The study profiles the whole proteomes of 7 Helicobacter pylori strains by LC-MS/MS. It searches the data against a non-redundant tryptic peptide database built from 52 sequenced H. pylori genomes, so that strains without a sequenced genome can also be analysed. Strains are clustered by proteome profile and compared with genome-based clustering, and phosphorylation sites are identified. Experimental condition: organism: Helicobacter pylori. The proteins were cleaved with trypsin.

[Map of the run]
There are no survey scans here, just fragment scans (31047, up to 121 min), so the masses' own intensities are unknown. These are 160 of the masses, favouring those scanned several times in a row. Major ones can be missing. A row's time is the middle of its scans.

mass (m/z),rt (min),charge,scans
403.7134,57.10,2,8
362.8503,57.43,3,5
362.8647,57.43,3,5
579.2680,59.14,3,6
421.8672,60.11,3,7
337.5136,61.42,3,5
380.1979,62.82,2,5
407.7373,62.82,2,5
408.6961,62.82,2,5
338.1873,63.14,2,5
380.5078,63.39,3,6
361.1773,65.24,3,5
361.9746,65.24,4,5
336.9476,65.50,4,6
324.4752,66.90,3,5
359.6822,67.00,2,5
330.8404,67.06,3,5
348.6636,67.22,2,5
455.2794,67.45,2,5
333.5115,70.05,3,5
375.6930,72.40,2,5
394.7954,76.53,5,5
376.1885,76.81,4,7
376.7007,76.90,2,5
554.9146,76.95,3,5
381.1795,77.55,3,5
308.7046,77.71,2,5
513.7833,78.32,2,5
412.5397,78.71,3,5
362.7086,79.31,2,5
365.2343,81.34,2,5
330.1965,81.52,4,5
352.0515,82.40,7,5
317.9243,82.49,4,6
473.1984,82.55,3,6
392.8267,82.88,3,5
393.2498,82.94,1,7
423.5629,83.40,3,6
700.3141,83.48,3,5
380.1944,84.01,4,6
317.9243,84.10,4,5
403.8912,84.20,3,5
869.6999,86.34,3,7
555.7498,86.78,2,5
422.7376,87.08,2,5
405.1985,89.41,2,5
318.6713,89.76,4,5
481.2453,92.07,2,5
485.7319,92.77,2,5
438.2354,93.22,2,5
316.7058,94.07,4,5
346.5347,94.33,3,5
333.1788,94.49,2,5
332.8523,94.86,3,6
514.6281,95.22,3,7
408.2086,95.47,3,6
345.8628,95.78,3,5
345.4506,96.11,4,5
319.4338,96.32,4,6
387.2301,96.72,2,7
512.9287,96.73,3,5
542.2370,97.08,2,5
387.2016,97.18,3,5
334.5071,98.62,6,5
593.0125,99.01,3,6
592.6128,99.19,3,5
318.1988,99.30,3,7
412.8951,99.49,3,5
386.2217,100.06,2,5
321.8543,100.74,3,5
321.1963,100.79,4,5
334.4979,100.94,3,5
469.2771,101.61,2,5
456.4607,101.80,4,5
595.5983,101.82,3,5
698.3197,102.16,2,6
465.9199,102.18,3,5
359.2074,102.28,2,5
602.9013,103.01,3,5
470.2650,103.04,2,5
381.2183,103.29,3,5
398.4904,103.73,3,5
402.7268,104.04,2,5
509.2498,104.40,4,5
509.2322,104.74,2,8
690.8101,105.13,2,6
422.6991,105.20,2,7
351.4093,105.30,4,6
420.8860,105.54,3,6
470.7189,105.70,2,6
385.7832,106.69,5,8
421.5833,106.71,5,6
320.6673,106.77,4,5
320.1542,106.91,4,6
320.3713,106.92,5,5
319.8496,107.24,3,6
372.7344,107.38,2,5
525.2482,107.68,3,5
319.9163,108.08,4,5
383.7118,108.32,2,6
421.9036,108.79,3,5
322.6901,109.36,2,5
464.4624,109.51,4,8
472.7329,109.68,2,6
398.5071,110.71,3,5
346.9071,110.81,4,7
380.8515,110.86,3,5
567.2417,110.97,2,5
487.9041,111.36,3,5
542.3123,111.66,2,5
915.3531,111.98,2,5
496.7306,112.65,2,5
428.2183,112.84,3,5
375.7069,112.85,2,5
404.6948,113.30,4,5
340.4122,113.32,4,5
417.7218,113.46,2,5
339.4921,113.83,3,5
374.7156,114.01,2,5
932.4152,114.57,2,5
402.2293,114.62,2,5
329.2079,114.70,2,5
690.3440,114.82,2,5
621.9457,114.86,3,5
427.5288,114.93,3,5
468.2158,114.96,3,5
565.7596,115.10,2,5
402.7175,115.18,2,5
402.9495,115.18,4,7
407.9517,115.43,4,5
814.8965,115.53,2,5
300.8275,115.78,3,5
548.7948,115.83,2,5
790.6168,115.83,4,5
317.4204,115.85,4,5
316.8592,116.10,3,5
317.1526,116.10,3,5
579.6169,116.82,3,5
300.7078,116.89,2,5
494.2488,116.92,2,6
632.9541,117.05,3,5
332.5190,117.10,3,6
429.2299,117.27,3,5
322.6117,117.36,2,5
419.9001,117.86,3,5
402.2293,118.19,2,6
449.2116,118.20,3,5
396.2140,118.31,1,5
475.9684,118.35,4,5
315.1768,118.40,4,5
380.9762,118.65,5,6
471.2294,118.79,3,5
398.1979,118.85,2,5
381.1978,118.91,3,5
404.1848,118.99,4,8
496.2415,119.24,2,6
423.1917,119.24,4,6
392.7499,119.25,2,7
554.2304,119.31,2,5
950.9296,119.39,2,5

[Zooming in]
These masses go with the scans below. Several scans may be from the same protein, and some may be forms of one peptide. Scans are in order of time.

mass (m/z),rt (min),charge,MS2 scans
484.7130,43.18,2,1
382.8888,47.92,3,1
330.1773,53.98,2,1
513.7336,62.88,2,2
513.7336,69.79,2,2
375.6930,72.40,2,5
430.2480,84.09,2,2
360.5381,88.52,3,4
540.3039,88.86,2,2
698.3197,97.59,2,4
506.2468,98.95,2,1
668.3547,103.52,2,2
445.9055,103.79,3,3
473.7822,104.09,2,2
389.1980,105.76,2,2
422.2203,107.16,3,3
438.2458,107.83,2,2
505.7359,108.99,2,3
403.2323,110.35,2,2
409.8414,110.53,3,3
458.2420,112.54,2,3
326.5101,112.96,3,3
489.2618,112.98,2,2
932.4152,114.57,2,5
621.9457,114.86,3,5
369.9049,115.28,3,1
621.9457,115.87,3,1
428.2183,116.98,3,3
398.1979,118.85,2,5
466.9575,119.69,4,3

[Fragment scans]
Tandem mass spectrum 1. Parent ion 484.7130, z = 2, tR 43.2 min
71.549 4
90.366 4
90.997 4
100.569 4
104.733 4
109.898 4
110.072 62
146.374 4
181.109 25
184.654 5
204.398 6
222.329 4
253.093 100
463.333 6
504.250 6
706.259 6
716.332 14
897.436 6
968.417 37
Candidates:
* HDPDSNQR, probability 0.90
From: a variant or close relative of Catalase (katA, P77872)
What each peak is:
Imm-H: 110.072
b2: 253.093
y4: 504.250
y6: 716.332
parent: 968.417

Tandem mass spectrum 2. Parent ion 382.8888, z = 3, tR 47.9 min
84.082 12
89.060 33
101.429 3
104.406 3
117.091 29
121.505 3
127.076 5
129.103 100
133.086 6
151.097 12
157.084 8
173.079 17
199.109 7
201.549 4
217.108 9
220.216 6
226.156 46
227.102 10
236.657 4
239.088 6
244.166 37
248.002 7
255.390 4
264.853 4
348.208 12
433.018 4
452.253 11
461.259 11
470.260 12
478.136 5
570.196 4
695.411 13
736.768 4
Candidates:
* PKPEPKPEPK, probability 0.85
From: Protein TonB (tonB, O25899)
What each peak is:
Imm-K-NH3: 84.082
y1-H2O: 129.103
b2: 226.156
y2: 244.166
y6++: 348.208
b4: 452.253
y8++: 461.259
y4: 470.260
y6: 695.411

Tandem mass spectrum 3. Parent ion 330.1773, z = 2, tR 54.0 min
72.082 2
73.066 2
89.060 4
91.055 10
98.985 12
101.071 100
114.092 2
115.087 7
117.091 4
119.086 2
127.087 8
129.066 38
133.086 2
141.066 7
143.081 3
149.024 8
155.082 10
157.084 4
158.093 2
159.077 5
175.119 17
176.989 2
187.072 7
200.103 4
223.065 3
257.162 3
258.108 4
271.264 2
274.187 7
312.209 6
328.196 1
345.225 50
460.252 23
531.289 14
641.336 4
Candidates:
* GAADAVR, probability 0.99
From: a variant or close relative of Catalase (katA, P77872)
What each peak is:
Imm-V: 72.082
a2: 101.071
internal AA-CO: 115.087
b2: 129.066
internal AA: 143.081
y1-NH3: 158.093
internal AD-CO: 159.077
y1: 175.119
internal AD: 187.072
b3: 200.103
y2-NH3: 257.162
internal AAD: 258.108
y2: 274.187
y3-NH3: 328.196
y3: 345.225
y4: 460.252
y5: 531.289

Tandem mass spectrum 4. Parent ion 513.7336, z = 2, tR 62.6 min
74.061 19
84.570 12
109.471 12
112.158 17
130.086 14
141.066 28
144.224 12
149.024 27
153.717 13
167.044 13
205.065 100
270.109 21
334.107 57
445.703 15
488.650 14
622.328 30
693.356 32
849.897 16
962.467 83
Candidates:
* M[+15.9949]GEASQM[+15.9949]LK, probability 0.90
From: 2-oxoglutarate ferredoxin oxidoreductase subunit beta (korB, A0A024BZG2)
What each peak is:
y1-NH3: 130.086
b2-CH4SO: 141.066
b2: 205.065
b3-CH4SO: 270.109
b3: 334.107
y5: 622.328
y6: 693.356

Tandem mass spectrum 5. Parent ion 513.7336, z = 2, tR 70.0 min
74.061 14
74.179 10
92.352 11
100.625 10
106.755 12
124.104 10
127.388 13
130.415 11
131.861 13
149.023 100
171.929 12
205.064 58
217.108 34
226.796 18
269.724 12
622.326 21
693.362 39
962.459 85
Same precursor as scan 4, but 7 min later. Recurring here: scan 4's b2, y5 and y6.
Candidates:
* M[+15.9949]GEASQM[+15.9949]LK, probability 0.90
From: 2-oxoglutarate ferredoxin oxidoreductase subunit beta (korB, A0A024BZG2)
What each peak is:
b2: 205.064
y5: 622.326
y6: 693.362

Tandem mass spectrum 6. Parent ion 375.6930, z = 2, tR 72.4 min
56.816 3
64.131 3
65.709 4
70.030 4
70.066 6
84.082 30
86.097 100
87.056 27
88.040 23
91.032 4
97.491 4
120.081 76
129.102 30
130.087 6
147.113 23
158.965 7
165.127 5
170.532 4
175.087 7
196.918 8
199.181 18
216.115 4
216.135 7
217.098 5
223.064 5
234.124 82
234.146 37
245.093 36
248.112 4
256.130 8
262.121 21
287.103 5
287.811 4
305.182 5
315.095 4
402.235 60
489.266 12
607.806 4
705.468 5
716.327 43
Candidates:
* NFSPASK, probability 0.99
From: Valyl-tRNA synthetase (A0A6F8EW63)
What each peak is:
Imm-P: 70.066
Imm-K-NH3: 84.082
a1: 87.056
Imm-F: 120.081
y1-H2O: 129.102
y1-NH3: 130.087
y1: 147.113
y2-H2O: 216.135
a2: 234.124
y2: 234.146
b2-NH3: 245.093
internal SPA: 256.130
b2: 262.121
y3: 305.182
y4: 402.235
y5: 489.266

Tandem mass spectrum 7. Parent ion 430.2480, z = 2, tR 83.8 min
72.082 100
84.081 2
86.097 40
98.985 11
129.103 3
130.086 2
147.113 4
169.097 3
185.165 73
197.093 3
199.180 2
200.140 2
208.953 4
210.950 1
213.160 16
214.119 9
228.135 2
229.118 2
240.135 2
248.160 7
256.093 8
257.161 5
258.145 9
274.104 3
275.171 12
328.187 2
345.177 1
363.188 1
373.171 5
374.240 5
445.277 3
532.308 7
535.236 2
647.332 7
Candidates:
* VIDSAKNL, probability 0.95
From: (Fe-S)-binding protein (AA973_00690, A0A0J8H7M9)
What each peak is:
Imm-V: 72.082
Imm-K-NH3: 84.081
Imm-L/I: 86.097
a2: 185.165
internal AK: 200.140
b2: 213.160
y2-H2O: 228.135
y2-NH3: 229.118
internal DSA-H2O: 256.093
y5-NH3++: 258.145
internal DSA: 274.104
b3: 328.187
y3: 374.240
y4: 445.277
y5: 532.308
y6: 647.332

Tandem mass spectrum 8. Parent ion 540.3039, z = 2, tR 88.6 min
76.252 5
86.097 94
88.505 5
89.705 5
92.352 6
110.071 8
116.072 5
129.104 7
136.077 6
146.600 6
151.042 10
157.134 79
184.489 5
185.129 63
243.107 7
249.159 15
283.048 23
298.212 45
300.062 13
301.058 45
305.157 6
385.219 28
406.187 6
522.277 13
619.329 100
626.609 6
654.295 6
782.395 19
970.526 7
Candidates:
* ALIYPHHTK, probability 0.99
From: Carbamoyl phosphate synthase small chain (carA, A0AAW9KAX5)
What each peak is:
Imm-L/I: 86.097
Imm-H: 110.071
Imm-Y: 136.077
a2: 157.134
b2: 185.129
b3: 298.212
y3: 385.219
y4: 522.277
y5: 619.329
y6: 782.395

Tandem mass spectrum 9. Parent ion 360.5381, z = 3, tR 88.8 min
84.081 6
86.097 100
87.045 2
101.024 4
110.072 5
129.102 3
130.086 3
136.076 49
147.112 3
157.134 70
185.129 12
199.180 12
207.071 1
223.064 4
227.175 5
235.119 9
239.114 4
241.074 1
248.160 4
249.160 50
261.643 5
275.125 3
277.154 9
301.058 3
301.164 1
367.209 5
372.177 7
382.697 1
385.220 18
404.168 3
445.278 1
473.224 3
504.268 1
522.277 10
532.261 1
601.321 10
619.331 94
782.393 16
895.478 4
The same neutral mass as scan 8, at another charge and at about the same time. Shared peaks include that scan's b2, y3, y4, y5 and y6.
Candidates:
* ALIYPHHTK, probability 0.99
From: Carbamoyl phosphate synthase small chain (carA, A0AAW9KAX5)
What each peak is:
Imm-K-NH3: 84.081
Imm-L/I: 86.097
Imm-H: 110.072
y1-H2O: 129.102
y1-NH3: 130.086
Imm-Y: 136.076
y1: 147.112
a2: 157.134
b2: 185.129
internal LI-CO: 199.180
internal LI: 227.175
internal PH: 235.119
internal HT: 239.114
y2: 248.160
internal IY-CO: 249.160
y4++: 261.643
internal HH: 275.125
internal IY: 277.154
y5-H2O++: 301.164
y3-H2O: 367.209
internal PHH: 372.177
y6-H2O++: 382.697
y3: 385.220
internal PHHT: 473.224
y4-H2O: 504.268
y4: 522.277
y5-H2O: 601.321
y5: 619.331
y6: 782.393
y7: 895.478

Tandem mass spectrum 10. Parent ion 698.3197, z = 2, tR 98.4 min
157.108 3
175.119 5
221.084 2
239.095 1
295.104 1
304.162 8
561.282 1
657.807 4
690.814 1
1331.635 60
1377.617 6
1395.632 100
Candidates:
* RQFEAM[+15.9949]SPEER, probability 0.90
From: 2-oxoglutarate ferredoxin oxidoreductase subunit beta (korB, A0A024BZG2)
What each peak is:
y1-H2O: 157.108
y1: 175.119
y2: 304.162
b4: 561.282
parent: 1395.632

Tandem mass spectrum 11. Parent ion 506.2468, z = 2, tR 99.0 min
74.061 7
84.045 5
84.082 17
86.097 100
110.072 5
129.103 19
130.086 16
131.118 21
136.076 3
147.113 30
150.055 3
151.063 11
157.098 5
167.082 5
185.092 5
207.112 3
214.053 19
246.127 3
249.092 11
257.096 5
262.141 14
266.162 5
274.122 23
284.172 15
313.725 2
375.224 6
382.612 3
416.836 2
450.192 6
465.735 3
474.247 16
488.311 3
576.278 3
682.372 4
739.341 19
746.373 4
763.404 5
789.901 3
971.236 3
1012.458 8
Candidates:
* TM[+15.9949]QM[+15.9949]ILDK, probability 0.99
From: Chemotaxis protein CheV1 (cheV1, O24864)
What each peak is:
a1: 74.061
Imm-Q-NH3: 84.045
Imm-K-NH3: 84.082
Imm-L/I: 86.097
y1-H2O: 129.103
y1-NH3: 130.086
y1: 147.113
b2-CH4SO: 185.092
b2: 249.092
y2: 262.141
y3: 375.224
parent-CH4SO++: 474.247
y4: 488.311
y6-NH3: 746.373
y6: 763.404

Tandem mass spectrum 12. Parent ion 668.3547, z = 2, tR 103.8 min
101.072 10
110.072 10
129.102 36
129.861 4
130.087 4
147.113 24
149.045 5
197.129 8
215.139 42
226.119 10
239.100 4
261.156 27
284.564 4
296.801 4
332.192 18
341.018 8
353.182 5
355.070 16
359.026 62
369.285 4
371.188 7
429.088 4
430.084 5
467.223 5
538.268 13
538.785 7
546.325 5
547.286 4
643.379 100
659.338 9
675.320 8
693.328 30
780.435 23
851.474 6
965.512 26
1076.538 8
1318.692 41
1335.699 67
Candidates:
* ELQNAHPTLANK, probability 0.99
From: Thiaminase II (B0X41_05355, A0AB36KBK7)
What each peak is:
Imm-Q: 101.072
Imm-H: 110.072
y1-H2O: 129.102
y1-NH3: 130.087
y1: 147.113
a2: 215.139
y2: 261.156
y3: 332.192
b3-H2O: 353.182
b3: 371.188
b4-H2O: 467.223
b5-H2O: 538.268
y10-NH3++: 538.785
y5: 546.325
y10++: 547.286
y6: 643.379
parent-H2O++: 659.338
b6-H2O: 675.320
b6: 693.328
y7: 780.435
y8: 851.474
y9: 965.512
y10-NH3: 1076.538
parent: 1335.699

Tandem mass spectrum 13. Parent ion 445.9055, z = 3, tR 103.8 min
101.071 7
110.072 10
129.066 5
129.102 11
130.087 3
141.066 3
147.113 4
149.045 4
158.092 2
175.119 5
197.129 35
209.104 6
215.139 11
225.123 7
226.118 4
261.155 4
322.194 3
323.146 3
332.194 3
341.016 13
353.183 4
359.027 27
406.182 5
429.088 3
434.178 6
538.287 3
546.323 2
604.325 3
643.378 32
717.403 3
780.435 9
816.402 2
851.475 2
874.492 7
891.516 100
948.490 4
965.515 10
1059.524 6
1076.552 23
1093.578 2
Same neutral mass as scan 12, at another charge and at about the same time. The peaks in common include scan 12's y1, y2, y3, y5, y6, y7, y8 and y9.
Candidates:
* ELQNAHPTLANK, probability 0.99
From: Thiaminase II (B0X41_05355, A0AB36KBK7)
What each peak is:
Imm-Q: 101.071
Imm-H: 110.072
y1-H2O: 129.102
y1-NH3: 130.087
y1: 147.113
a2: 215.139
b2-H2O: 225.123
y2: 261.155
y6++: 322.194
internal NAH: 323.146
y3: 332.194
b3-H2O: 353.183
b10++: 538.287
y5: 546.323
y6: 643.378
y7: 780.435
y8: 851.475
y9-NH3: 948.490
y9: 965.515
y10-NH3: 1076.552
y10: 1093.578

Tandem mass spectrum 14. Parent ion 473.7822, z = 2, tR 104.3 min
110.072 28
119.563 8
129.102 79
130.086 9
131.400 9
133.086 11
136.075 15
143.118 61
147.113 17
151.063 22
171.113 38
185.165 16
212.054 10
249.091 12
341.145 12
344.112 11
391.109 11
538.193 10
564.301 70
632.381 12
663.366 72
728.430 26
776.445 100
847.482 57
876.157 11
Candidates:
* VALVSQTTK, probability 0.99
From: 4-hydroxy-3-methylbut-2-enyl diphosphate reductase (ispH, A0A0J8K1Y8)
What each peak is:
y1-H2O: 129.102
y1-NH3: 130.086
a2: 143.118
y1: 147.113
b2: 171.113
y5: 564.301
y6: 663.366
y7: 776.445
y8: 847.482

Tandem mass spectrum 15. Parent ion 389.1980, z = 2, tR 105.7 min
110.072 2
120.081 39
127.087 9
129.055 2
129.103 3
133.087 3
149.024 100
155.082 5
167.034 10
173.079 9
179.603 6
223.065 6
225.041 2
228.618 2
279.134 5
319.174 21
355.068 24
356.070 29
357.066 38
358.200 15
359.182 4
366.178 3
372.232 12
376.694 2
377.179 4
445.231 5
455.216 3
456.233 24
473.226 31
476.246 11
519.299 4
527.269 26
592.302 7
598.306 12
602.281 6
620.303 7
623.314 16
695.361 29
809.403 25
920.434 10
Candidates:
* GPFVSDR, probability 0.90
From: Probable endolytic peptidoglycan transglycosylase RlpA (rlpA, A0ABD7CE96)
What each peak is:
Imm-F: 120.081
a2: 127.087
b2: 155.082
y3: 377.179
y4: 476.246
y5: 623.314

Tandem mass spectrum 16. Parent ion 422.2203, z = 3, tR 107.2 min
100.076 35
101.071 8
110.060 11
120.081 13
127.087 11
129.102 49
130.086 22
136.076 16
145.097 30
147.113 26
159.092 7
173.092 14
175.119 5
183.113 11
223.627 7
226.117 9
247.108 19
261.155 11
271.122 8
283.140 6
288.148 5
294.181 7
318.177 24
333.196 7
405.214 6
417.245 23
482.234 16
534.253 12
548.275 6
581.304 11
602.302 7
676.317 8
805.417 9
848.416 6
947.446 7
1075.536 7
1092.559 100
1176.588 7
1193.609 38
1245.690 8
Candidates:
* ATMRPYQVGNK, probability 0.99
From: Probable endolytic peptidoglycan transglycosylase RlpA (rlpA, A0ABD7CE96)
What each peak is:
Imm-Q: 101.071
y1-H2O: 129.102
y1-NH3: 130.086
Imm-Y: 136.076
a2: 145.097
y1: 147.113
b2: 173.092
y2: 261.155
internal MR: 288.148
y3: 318.177
y4: 417.245
y7: 805.417
y9-NH3: 1075.536
y9: 1092.559
y10-NH3: 1176.588
y10: 1193.609

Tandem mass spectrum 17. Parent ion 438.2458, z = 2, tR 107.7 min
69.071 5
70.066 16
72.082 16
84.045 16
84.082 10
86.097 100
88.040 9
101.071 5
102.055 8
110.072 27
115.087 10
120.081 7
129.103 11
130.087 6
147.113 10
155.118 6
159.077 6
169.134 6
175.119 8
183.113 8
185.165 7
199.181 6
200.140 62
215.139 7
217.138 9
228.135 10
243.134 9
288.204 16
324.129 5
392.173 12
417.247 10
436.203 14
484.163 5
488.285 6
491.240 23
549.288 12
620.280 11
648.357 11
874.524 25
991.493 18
Candidates:
* NIVISSDK, probability 0.98
From: Plasmid stabilization protein (HGK51_04210, A0ABD7CD56)
What each peak is:
Imm-V: 72.082
Imm-K-NH3: 84.082
Imm-L/I: 86.097
Imm-D: 88.040
y1-H2O: 129.103
y1-NH3: 130.087
y1: 147.113
a2: 200.140
b2: 228.135
y4: 436.203
y5: 549.288
y6: 648.357

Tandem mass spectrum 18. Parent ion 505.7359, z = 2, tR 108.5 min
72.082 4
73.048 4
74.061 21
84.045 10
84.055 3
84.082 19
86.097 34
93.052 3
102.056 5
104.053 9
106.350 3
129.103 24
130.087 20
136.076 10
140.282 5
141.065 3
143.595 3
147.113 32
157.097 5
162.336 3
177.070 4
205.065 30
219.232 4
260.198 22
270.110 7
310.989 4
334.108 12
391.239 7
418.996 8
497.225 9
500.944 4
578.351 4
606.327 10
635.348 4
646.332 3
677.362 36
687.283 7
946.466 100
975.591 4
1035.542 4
Compared with scan 4, this peptide measures about 16.00 Da lighter. Shared peaks include scan 4's b2 and b3. Moved by the same mass: scan 4's y5 to 606.327, y6 to 677.362.
Candidates:
* M[+15.9949]GEASQMLK, probability 0.99
From: 2-oxoglutarate ferredoxin oxidoreductase subunit beta (korB, A0A024BZG2)
What each peak is:
Imm-E-H2O: 84.045
Imm-K-NH3: 84.082
Imm-L/I: 86.097
Imm-E: 102.056
Imm-M: 104.053
y1-H2O: 129.103
y1-NH3: 130.087
b2-CH4SO: 141.065
y1: 147.113
a2: 177.070
b2: 205.065
y2: 260.198
b3-CH4SO: 270.110
b3: 334.108
y3: 391.239
parent-NH3++: 497.225
y5: 606.327
y6: 677.362
b7-CH4SO: 687.283

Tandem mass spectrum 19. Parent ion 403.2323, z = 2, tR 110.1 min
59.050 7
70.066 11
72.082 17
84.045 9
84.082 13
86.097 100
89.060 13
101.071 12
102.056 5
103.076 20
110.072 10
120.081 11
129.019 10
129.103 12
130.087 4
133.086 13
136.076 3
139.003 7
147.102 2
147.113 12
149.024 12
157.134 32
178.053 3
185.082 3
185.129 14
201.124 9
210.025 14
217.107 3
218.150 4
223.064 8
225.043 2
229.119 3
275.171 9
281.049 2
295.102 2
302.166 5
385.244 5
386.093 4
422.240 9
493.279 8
Candidates:
* LAQAFGAK, probability 0.50
* IAQAFGAK, probability 0.50
These differ only by I and L, which have the same mass.
From: 2-hydroxyacid dehydrogenase (HPATCC43504_00292, A0AAD1DA17)
What each peak is for the leading candidate:
Imm-Q-NH3: 84.045
Imm-K-NH3: 84.082
Imm-L/I: 86.097
Imm-Q: 101.071
Imm-F: 120.081
y1-H2O: 129.103
y1-NH3: 130.087
y1: 147.113
a2: 157.134
b2: 185.129
y2-NH3: 201.124
y2: 218.150
y3: 275.171
y4: 422.240
y5: 493.279

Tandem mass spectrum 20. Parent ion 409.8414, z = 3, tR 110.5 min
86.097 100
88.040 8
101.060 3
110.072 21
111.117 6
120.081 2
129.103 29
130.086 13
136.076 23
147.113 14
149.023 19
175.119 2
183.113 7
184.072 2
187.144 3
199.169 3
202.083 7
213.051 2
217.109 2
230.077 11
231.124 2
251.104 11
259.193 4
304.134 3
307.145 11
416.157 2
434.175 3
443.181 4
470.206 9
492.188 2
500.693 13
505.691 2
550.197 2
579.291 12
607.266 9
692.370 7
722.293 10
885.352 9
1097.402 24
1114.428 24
Candidates:
* INDYDHYC[+57.0215]K, probability 0.99
From: 2-hydroxyacid dehydrogenase (HPATCC43504_00292, A0AAD1DA17)
What each peak is:
Imm-L/I: 86.097
Imm-D: 88.040
Imm-H: 110.072
y1-H2O: 129.103
y1-NH3: 130.086
Imm-Y: 136.076
y1: 147.113
internal ND-CO: 202.083
internal ND: 230.077
y4++: 304.134
y2: 307.145
internal YDH: 416.157
y6-H2O++: 434.175
y6++: 443.181
y3: 470.206
y7-NH3++: 492.188
y7++: 500.693
y4: 607.266
y5: 722.293
y6: 885.352
y8-NH3: 1097.402
y8: 1114.428

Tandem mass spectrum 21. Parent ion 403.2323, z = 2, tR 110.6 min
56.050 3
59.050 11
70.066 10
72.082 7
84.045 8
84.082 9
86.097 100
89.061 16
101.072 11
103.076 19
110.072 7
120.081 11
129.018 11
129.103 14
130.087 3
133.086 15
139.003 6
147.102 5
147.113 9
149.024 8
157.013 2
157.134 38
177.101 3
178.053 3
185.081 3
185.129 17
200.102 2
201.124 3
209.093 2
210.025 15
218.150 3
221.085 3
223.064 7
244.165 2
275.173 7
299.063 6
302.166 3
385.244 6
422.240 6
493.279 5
Candidates:
* LAQAFGAK, probability 0.50
* IAQAFGAK, probability 0.50
These differ only by I and L, which have the same mass.
From: 2-hydroxyacid dehydrogenase (HPATCC43504_00292, A0AAD1DA17)
What each peak is for the leading candidate:
Imm-Q-NH3: 84.045
Imm-K-NH3: 84.082
Imm-L/I: 86.097
Imm-Q: 101.072
Imm-F: 120.081
y1-H2O: 129.103
y1-NH3: 130.087
y1: 147.113
a2: 157.134
b2: 185.129
internal AQ: 200.102
y2-NH3: 201.124
y2: 218.150
y3: 275.173
y4: 422.240
y5: 493.279

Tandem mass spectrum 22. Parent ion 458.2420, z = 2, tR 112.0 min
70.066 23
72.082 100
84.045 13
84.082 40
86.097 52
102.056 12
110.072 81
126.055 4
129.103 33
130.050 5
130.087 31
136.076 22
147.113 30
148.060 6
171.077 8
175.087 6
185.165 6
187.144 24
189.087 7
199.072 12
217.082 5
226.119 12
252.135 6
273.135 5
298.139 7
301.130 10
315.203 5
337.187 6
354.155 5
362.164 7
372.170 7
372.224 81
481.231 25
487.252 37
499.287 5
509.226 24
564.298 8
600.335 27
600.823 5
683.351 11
Candidates:
* ESVLDPQK, probability 0.99
From: 2-oxoglutarate ferredoxin oxidoreductase subunit beta (korB, A0A024BZG2)
What each peak is:
Imm-P: 70.066
Imm-V: 72.082
Imm-E-H2O: 84.045
Imm-K-NH3: 84.082
Imm-L/I: 86.097
a1: 102.056
y1-H2O: 129.103
y1-NH3: 130.087
y1: 147.113
a2: 189.087
b2-H2O: 199.072
b2: 217.082
internal PQ: 226.119
b3-H2O: 298.139
y3: 372.224
y4: 487.252
y5: 600.335

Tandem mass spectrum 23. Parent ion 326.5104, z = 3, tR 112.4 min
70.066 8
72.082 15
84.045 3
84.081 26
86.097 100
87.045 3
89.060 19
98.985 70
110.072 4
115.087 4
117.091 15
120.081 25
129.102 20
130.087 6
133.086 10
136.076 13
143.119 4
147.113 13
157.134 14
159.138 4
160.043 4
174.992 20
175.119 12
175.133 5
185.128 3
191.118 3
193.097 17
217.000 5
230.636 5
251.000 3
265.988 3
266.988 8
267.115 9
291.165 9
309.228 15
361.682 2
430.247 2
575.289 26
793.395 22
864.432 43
Candidates:
* LAAFDRER, probability 0.99
From: Catalase (katA, P77872)
What each peak is:
Imm-E-H2O: 84.045
Imm-L/I: 86.097
Imm-F: 120.081
a2: 157.134
y1: 175.119
b2: 185.128
y3++: 230.636
y5++: 361.682
y4: 575.289
y6: 793.395
y7: 864.432

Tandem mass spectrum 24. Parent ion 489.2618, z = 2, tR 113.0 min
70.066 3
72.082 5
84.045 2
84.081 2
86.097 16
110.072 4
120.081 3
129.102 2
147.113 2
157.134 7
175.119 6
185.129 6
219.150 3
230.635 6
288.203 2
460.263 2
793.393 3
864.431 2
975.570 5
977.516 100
The same neutral mass as scan 23, at another charge. The peaks in common include that scan's b2, y1, y6 and y7.
Candidates:
* LAAFDRER, probability 0.99
From: Catalase (katA, P77872)
What each peak is:
Imm-E-H2O: 84.045
Imm-L/I: 86.097
Imm-F: 120.081
a2: 157.134
y1: 175.119
b2: 185.129
y3: 460.263
y6: 793.393
y7: 864.431
parent: 977.516

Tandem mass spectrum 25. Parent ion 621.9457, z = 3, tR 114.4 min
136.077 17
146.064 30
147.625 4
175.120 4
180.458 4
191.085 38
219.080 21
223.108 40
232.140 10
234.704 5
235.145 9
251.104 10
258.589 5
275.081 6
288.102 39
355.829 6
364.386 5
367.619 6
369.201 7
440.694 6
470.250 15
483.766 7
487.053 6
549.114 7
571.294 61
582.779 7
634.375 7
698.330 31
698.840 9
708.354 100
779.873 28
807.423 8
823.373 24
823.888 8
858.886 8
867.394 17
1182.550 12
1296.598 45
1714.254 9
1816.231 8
Candidates:
* MSSYVNC[+57.0215]NTVHTTHGR, probability 0.99
From: 2-oxoglutarate ferredoxin oxidoreductase subunit beta (korB, A0A024BZG2)
What each peak is:
Imm-Y: 136.077
y1: 175.120
a2: 191.085
b2: 219.080
internal SY-CO: 223.108
y2: 232.140
internal SY: 251.104
internal NC[+57.0215]: 275.081
b3-H2O: 288.102
y3: 369.201
y4: 470.250
y5: 571.294
y10-H2O++: 582.779
y12++: 698.330
y6: 708.354
y13++: 779.873
y7: 807.423
y14++: 823.373
y10: 1182.550
y11: 1296.598

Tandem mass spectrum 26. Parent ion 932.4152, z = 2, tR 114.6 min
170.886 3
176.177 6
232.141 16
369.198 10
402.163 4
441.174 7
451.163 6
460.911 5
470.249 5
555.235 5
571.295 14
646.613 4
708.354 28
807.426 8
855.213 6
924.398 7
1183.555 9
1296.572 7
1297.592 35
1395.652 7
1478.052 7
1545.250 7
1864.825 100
Same neutral mass as scan 25, in a different charge state and at about the same time. Recurring here: scan 25's y2, y3, y4, y5, y6, y7 and y11.
Candidates:
* MSSYVNC[+57.0215]NTVHTTHGR, probability 0.99
From: 2-oxoglutarate ferredoxin oxidoreductase subunit beta (korB, A0A024BZG2)
What each peak is:
y2: 232.141
y3: 369.198
b4-H2O: 451.163
y4: 470.249
y5: 571.295
y6: 708.354
y7: 807.426
y11: 1296.572
y12: 1395.652

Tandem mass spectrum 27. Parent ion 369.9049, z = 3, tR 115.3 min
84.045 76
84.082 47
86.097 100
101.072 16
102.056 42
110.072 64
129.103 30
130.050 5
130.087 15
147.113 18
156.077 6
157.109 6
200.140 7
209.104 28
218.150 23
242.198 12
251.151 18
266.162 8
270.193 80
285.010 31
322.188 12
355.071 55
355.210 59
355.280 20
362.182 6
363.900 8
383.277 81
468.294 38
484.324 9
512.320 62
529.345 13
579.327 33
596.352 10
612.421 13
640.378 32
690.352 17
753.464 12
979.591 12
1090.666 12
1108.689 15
Candidates:
* RKLELALHK, probability 0.85
From: Putative biopolymer transport protein ExbB-like 2 (HP_1445, O25986) (or a close relative)
What each peak is:
Imm-E-H2O: 84.045
Imm-K-NH3: 84.082
Imm-L/I: 86.097
Imm-E: 102.056
Imm-H: 110.072
y1-H2O: 129.103
y1-NH3: 130.087
y1: 147.113
y2-H2O: 266.162
internal ALH: 322.188
parent-H2O+++: 363.900
y4: 468.294
Likely also present: RLLEQIHAK, charge 3, m/z 369.89; its peaks: y2 218.150, b2 270.193, y3 355.210, b3 383.277, b4 512.320, y5 596.352, b5 640.378, b6 753.464

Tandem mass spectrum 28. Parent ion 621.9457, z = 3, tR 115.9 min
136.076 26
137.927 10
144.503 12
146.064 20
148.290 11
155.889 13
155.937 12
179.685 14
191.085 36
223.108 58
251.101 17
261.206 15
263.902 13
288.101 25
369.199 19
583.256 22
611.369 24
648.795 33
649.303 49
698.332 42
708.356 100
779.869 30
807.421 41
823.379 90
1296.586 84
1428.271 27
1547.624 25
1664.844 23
The same precursor as scan 25, but 2 min later. Recurring here: that scan's y3, y6, y7, y11, y12++, y13++ and y14++.
Candidates:
* MSSYVNC[+57.0215]NTVHTTHGR, probability 0.90
From: 2-oxoglutarate ferredoxin oxidoreductase subunit beta (korB, A0A024BZG2)
What each peak is:
Imm-Y: 136.076
a2: 191.085
internal SY-CO: 223.108
internal SY: 251.101
b3-H2O: 288.101
y3: 369.199
y10-NH3++: 583.256
y11++: 648.795
y12++: 698.332
y6: 708.356
y13++: 779.869
y7: 807.421
y14++: 823.379
y11: 1296.586

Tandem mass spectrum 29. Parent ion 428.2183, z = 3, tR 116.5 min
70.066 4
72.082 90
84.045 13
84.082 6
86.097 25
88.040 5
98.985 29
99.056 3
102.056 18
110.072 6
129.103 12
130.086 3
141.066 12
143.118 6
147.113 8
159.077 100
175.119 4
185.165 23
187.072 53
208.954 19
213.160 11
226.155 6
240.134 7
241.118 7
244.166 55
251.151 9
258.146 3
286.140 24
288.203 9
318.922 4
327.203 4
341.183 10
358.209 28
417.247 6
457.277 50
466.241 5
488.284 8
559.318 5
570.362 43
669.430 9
Candidates:
* HLTNEEAAEIR, probability 0.90
From: a variant or close relative of Catalase (katA, P77872)
What each peak is:
Imm-E-H2O: 84.045
Imm-L/I: 86.097
Imm-E: 102.056
Imm-H: 110.072
y1: 175.119
b2: 251.151
y2: 288.203
y3: 417.247
b4: 466.241
y4: 488.284
y5: 559.318
Likely also present: DAVLVNPK, charge 2, m/z 428.25; its peaks: y1 147.113, b2 187.072, y2 244.166, b3 286.140, y3 358.209, y4 457.277, y5 570.362, y6 669.430

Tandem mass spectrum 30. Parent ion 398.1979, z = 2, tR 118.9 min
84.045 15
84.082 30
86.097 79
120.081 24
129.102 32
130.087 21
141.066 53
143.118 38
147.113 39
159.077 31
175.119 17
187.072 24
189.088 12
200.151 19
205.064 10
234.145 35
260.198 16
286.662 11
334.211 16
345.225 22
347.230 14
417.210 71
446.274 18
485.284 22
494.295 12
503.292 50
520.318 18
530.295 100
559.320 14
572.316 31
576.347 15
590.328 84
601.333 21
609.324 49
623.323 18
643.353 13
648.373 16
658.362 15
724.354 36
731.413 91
Candidates:
* ADDFISK, probability 0.99
From: Chemotaxis protein CheV1 (cheV1, O24864)
What each peak is:
Imm-K-NH3: 84.082
Imm-L/I: 86.097
Imm-F: 120.081
y1-H2O: 129.102
y1-NH3: 130.087
y1: 147.113
a2: 159.077
b2: 187.072
y2: 234.145
y3: 347.230
y4: 494.295
y5: 609.324
y6: 724.354

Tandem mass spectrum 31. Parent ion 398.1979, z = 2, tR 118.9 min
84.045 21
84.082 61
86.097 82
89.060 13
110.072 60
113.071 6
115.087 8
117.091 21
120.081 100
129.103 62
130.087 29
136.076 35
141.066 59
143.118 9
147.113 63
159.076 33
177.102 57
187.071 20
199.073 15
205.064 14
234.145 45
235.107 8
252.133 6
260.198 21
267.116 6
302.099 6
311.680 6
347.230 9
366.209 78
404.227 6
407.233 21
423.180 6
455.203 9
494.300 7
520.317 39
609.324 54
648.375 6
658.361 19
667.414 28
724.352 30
Same precursor as scan 30 and at about the same time. Recurring here: that scan's b2, y1, y2, y3, y4, y5 and y6.
Candidates:
* ADDFISK, probability 0.99
From: Chemotaxis protein CheV1 (cheV1, O24864)
What each peak is:
Imm-K-NH3: 84.082
Imm-L/I: 86.097
Imm-F: 120.081
y1-H2O: 129.103
y1-NH3: 130.087
y1: 147.113
a2: 159.076
b2: 187.071
y2: 234.145
b3: 302.099
y3: 347.230
y4: 494.300
y5: 609.324
y6: 724.352

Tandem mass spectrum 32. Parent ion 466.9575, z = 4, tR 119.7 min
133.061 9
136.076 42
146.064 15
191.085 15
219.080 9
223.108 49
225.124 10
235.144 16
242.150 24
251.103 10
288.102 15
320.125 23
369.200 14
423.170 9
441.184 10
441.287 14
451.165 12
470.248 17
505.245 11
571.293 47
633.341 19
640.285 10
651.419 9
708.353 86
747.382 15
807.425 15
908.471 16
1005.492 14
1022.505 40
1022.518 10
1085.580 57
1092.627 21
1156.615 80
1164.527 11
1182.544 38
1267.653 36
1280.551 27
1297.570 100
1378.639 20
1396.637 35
Compared with scan 26, the neutral mass is about 0.99 Da heavier. The peaks in common include scan 26's y3, y4, y5, y6 and y7. Shifted by that mass: scan 26's y11 to 1297.570, y12 to 1396.637.
Candidates:
* MSSYVN[+0.9840]C[+57.0215]NTVHTTHGR, probability 0.95
* MSSYVNC[+57.0215]N[+0.9840]TVHTTHGR, probability 0.05
The peaks do not settle the modification site.
From: 2-oxoglutarate ferredoxin oxidoreductase subunit beta (korB, A0A024BZG2)
What each peak is for the leading candidate:
Imm-Y: 136.076
a2: 191.085
b2: 219.080
internal SY-CO: 223.108
internal SY: 251.103
b3-H2O: 288.102
y3: 369.200
b4-H2O: 451.165
y4: 470.248
y5: 571.293
y11-H2O++: 640.285
y6: 708.353
y7: 807.425
y8: 908.471
y9-NH3: 1005.492
y9: 1022.518
y10-H2O: 1164.527
y10: 1182.544
y11-NH3: 1280.551
y11: 1297.570
y12-H2O: 1378.639
y12: 1396.637

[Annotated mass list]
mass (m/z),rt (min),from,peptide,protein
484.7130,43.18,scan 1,HDPDSNQR,a variant or close relative of katA
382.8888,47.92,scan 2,PKPEPKPEPK,tonB
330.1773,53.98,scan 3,GAADAVR,a variant or close relative of katA
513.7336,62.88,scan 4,M[+15.9949]GEASQM[+15.9949]LK,korB
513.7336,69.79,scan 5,M[+15.9949]GEASQM[+15.9949]LK,korB
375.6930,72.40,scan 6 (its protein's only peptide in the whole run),NFSPASK,Valyl-tRNA synthetase (A0A6F8EW63) (rests on one peptide)
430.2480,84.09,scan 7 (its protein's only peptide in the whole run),VIDSAKNL,(Fe-S)-binding protein (A0A0J8H7M9) (rests on one peptide)
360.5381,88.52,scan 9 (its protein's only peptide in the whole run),ALIYPHHTK,carA (rests on one peptide)
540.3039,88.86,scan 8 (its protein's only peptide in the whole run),ALIYPHHTK,carA (rests on one peptide)
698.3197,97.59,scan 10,RQFEAM[+15.9949]SPEER,korB
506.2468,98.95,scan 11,TM[+15.9949]QM[+15.9949]ILDK,cheV1
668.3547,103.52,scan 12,ELQNAHPTLANK,Thiaminase II (A0AB36KBK7)
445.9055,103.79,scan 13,ELQNAHPTLANK,Thiaminase II (A0AB36KBK7)
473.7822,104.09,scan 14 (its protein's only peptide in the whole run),VALVSQTTK,ispH (rests on one peptide)
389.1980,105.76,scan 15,GPFVSDR,rlpA
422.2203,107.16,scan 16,ATMRPYQVGNK,rlpA
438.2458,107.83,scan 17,NIVISSDK,Plasmid stabilization protein (A0ABD7CD56)
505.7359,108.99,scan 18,M[+15.9949]GEASQMLK,korB
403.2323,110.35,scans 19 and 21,LAQAFGAK (I or L uncertain),2-hydroxyacid dehydrogenase (A0AAD1DA17)
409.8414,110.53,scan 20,INDYDHYC[+57.0215]K,2-hydroxyacid dehydrogenase (A0AAD1DA17)
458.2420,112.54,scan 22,ESVLDPQK,korB
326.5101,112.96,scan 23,LAAFDRER,katA
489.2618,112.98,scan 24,LAAFDRER,katA
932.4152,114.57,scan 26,MSSYVNC[+57.0215]NTVHTTHGR,korB
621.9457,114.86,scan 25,MSSYVNC[+57.0215]NTVHTTHGR,korB
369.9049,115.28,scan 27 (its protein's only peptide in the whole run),RKLELALHK,HP_1445 (or a close relative) (rests on one peptide)
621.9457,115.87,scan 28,MSSYVNC[+57.0215]NTVHTTHGR,korB
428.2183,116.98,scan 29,HLTNEEAAEIR,a variant or close relative of katA
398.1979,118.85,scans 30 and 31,ADDFISK,cheV1
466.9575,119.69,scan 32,MSSYVN[+0.9840]C[+57.0215]NTVHTTHGR (site uncertain),korB

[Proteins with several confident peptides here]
- Scans 1, 3, 23, 24 and 29: 4 peptides of Catalase (katA, P77872) or of its close relatives.
- Scans 4, 5, 10, 18, 22, 25, 26, 28 and 32: 4 peptides of 2-oxoglutarate ferredoxin oxidoreductase subunit beta (korB, A0A024BZG2). These scans cover residues 57-72, 172-179, 212-220 and 230-240 of its 273 residues.
- Scans 11, 30 and 31: 2 peptides of Chemotaxis protein CheV1 (cheV1, O24864). These scans cover residues 211-218 and 298-304 of its 321 residues.
- Scans 15 and 16: 2 peptides of Probable endolytic peptidoglycan transglycosylase RlpA (rlpA, A0ABD7CE96). These scans cover residues 93-103 and 175-181 of its 315 residues.
- Scans 19, 20 and 21: 2 peptides of 2-hydroxyacid dehydrogenase (HPATCC43504_00292, A0AAD1DA17). These scans cover residues 119-127 and 168-175 of its 314 residues.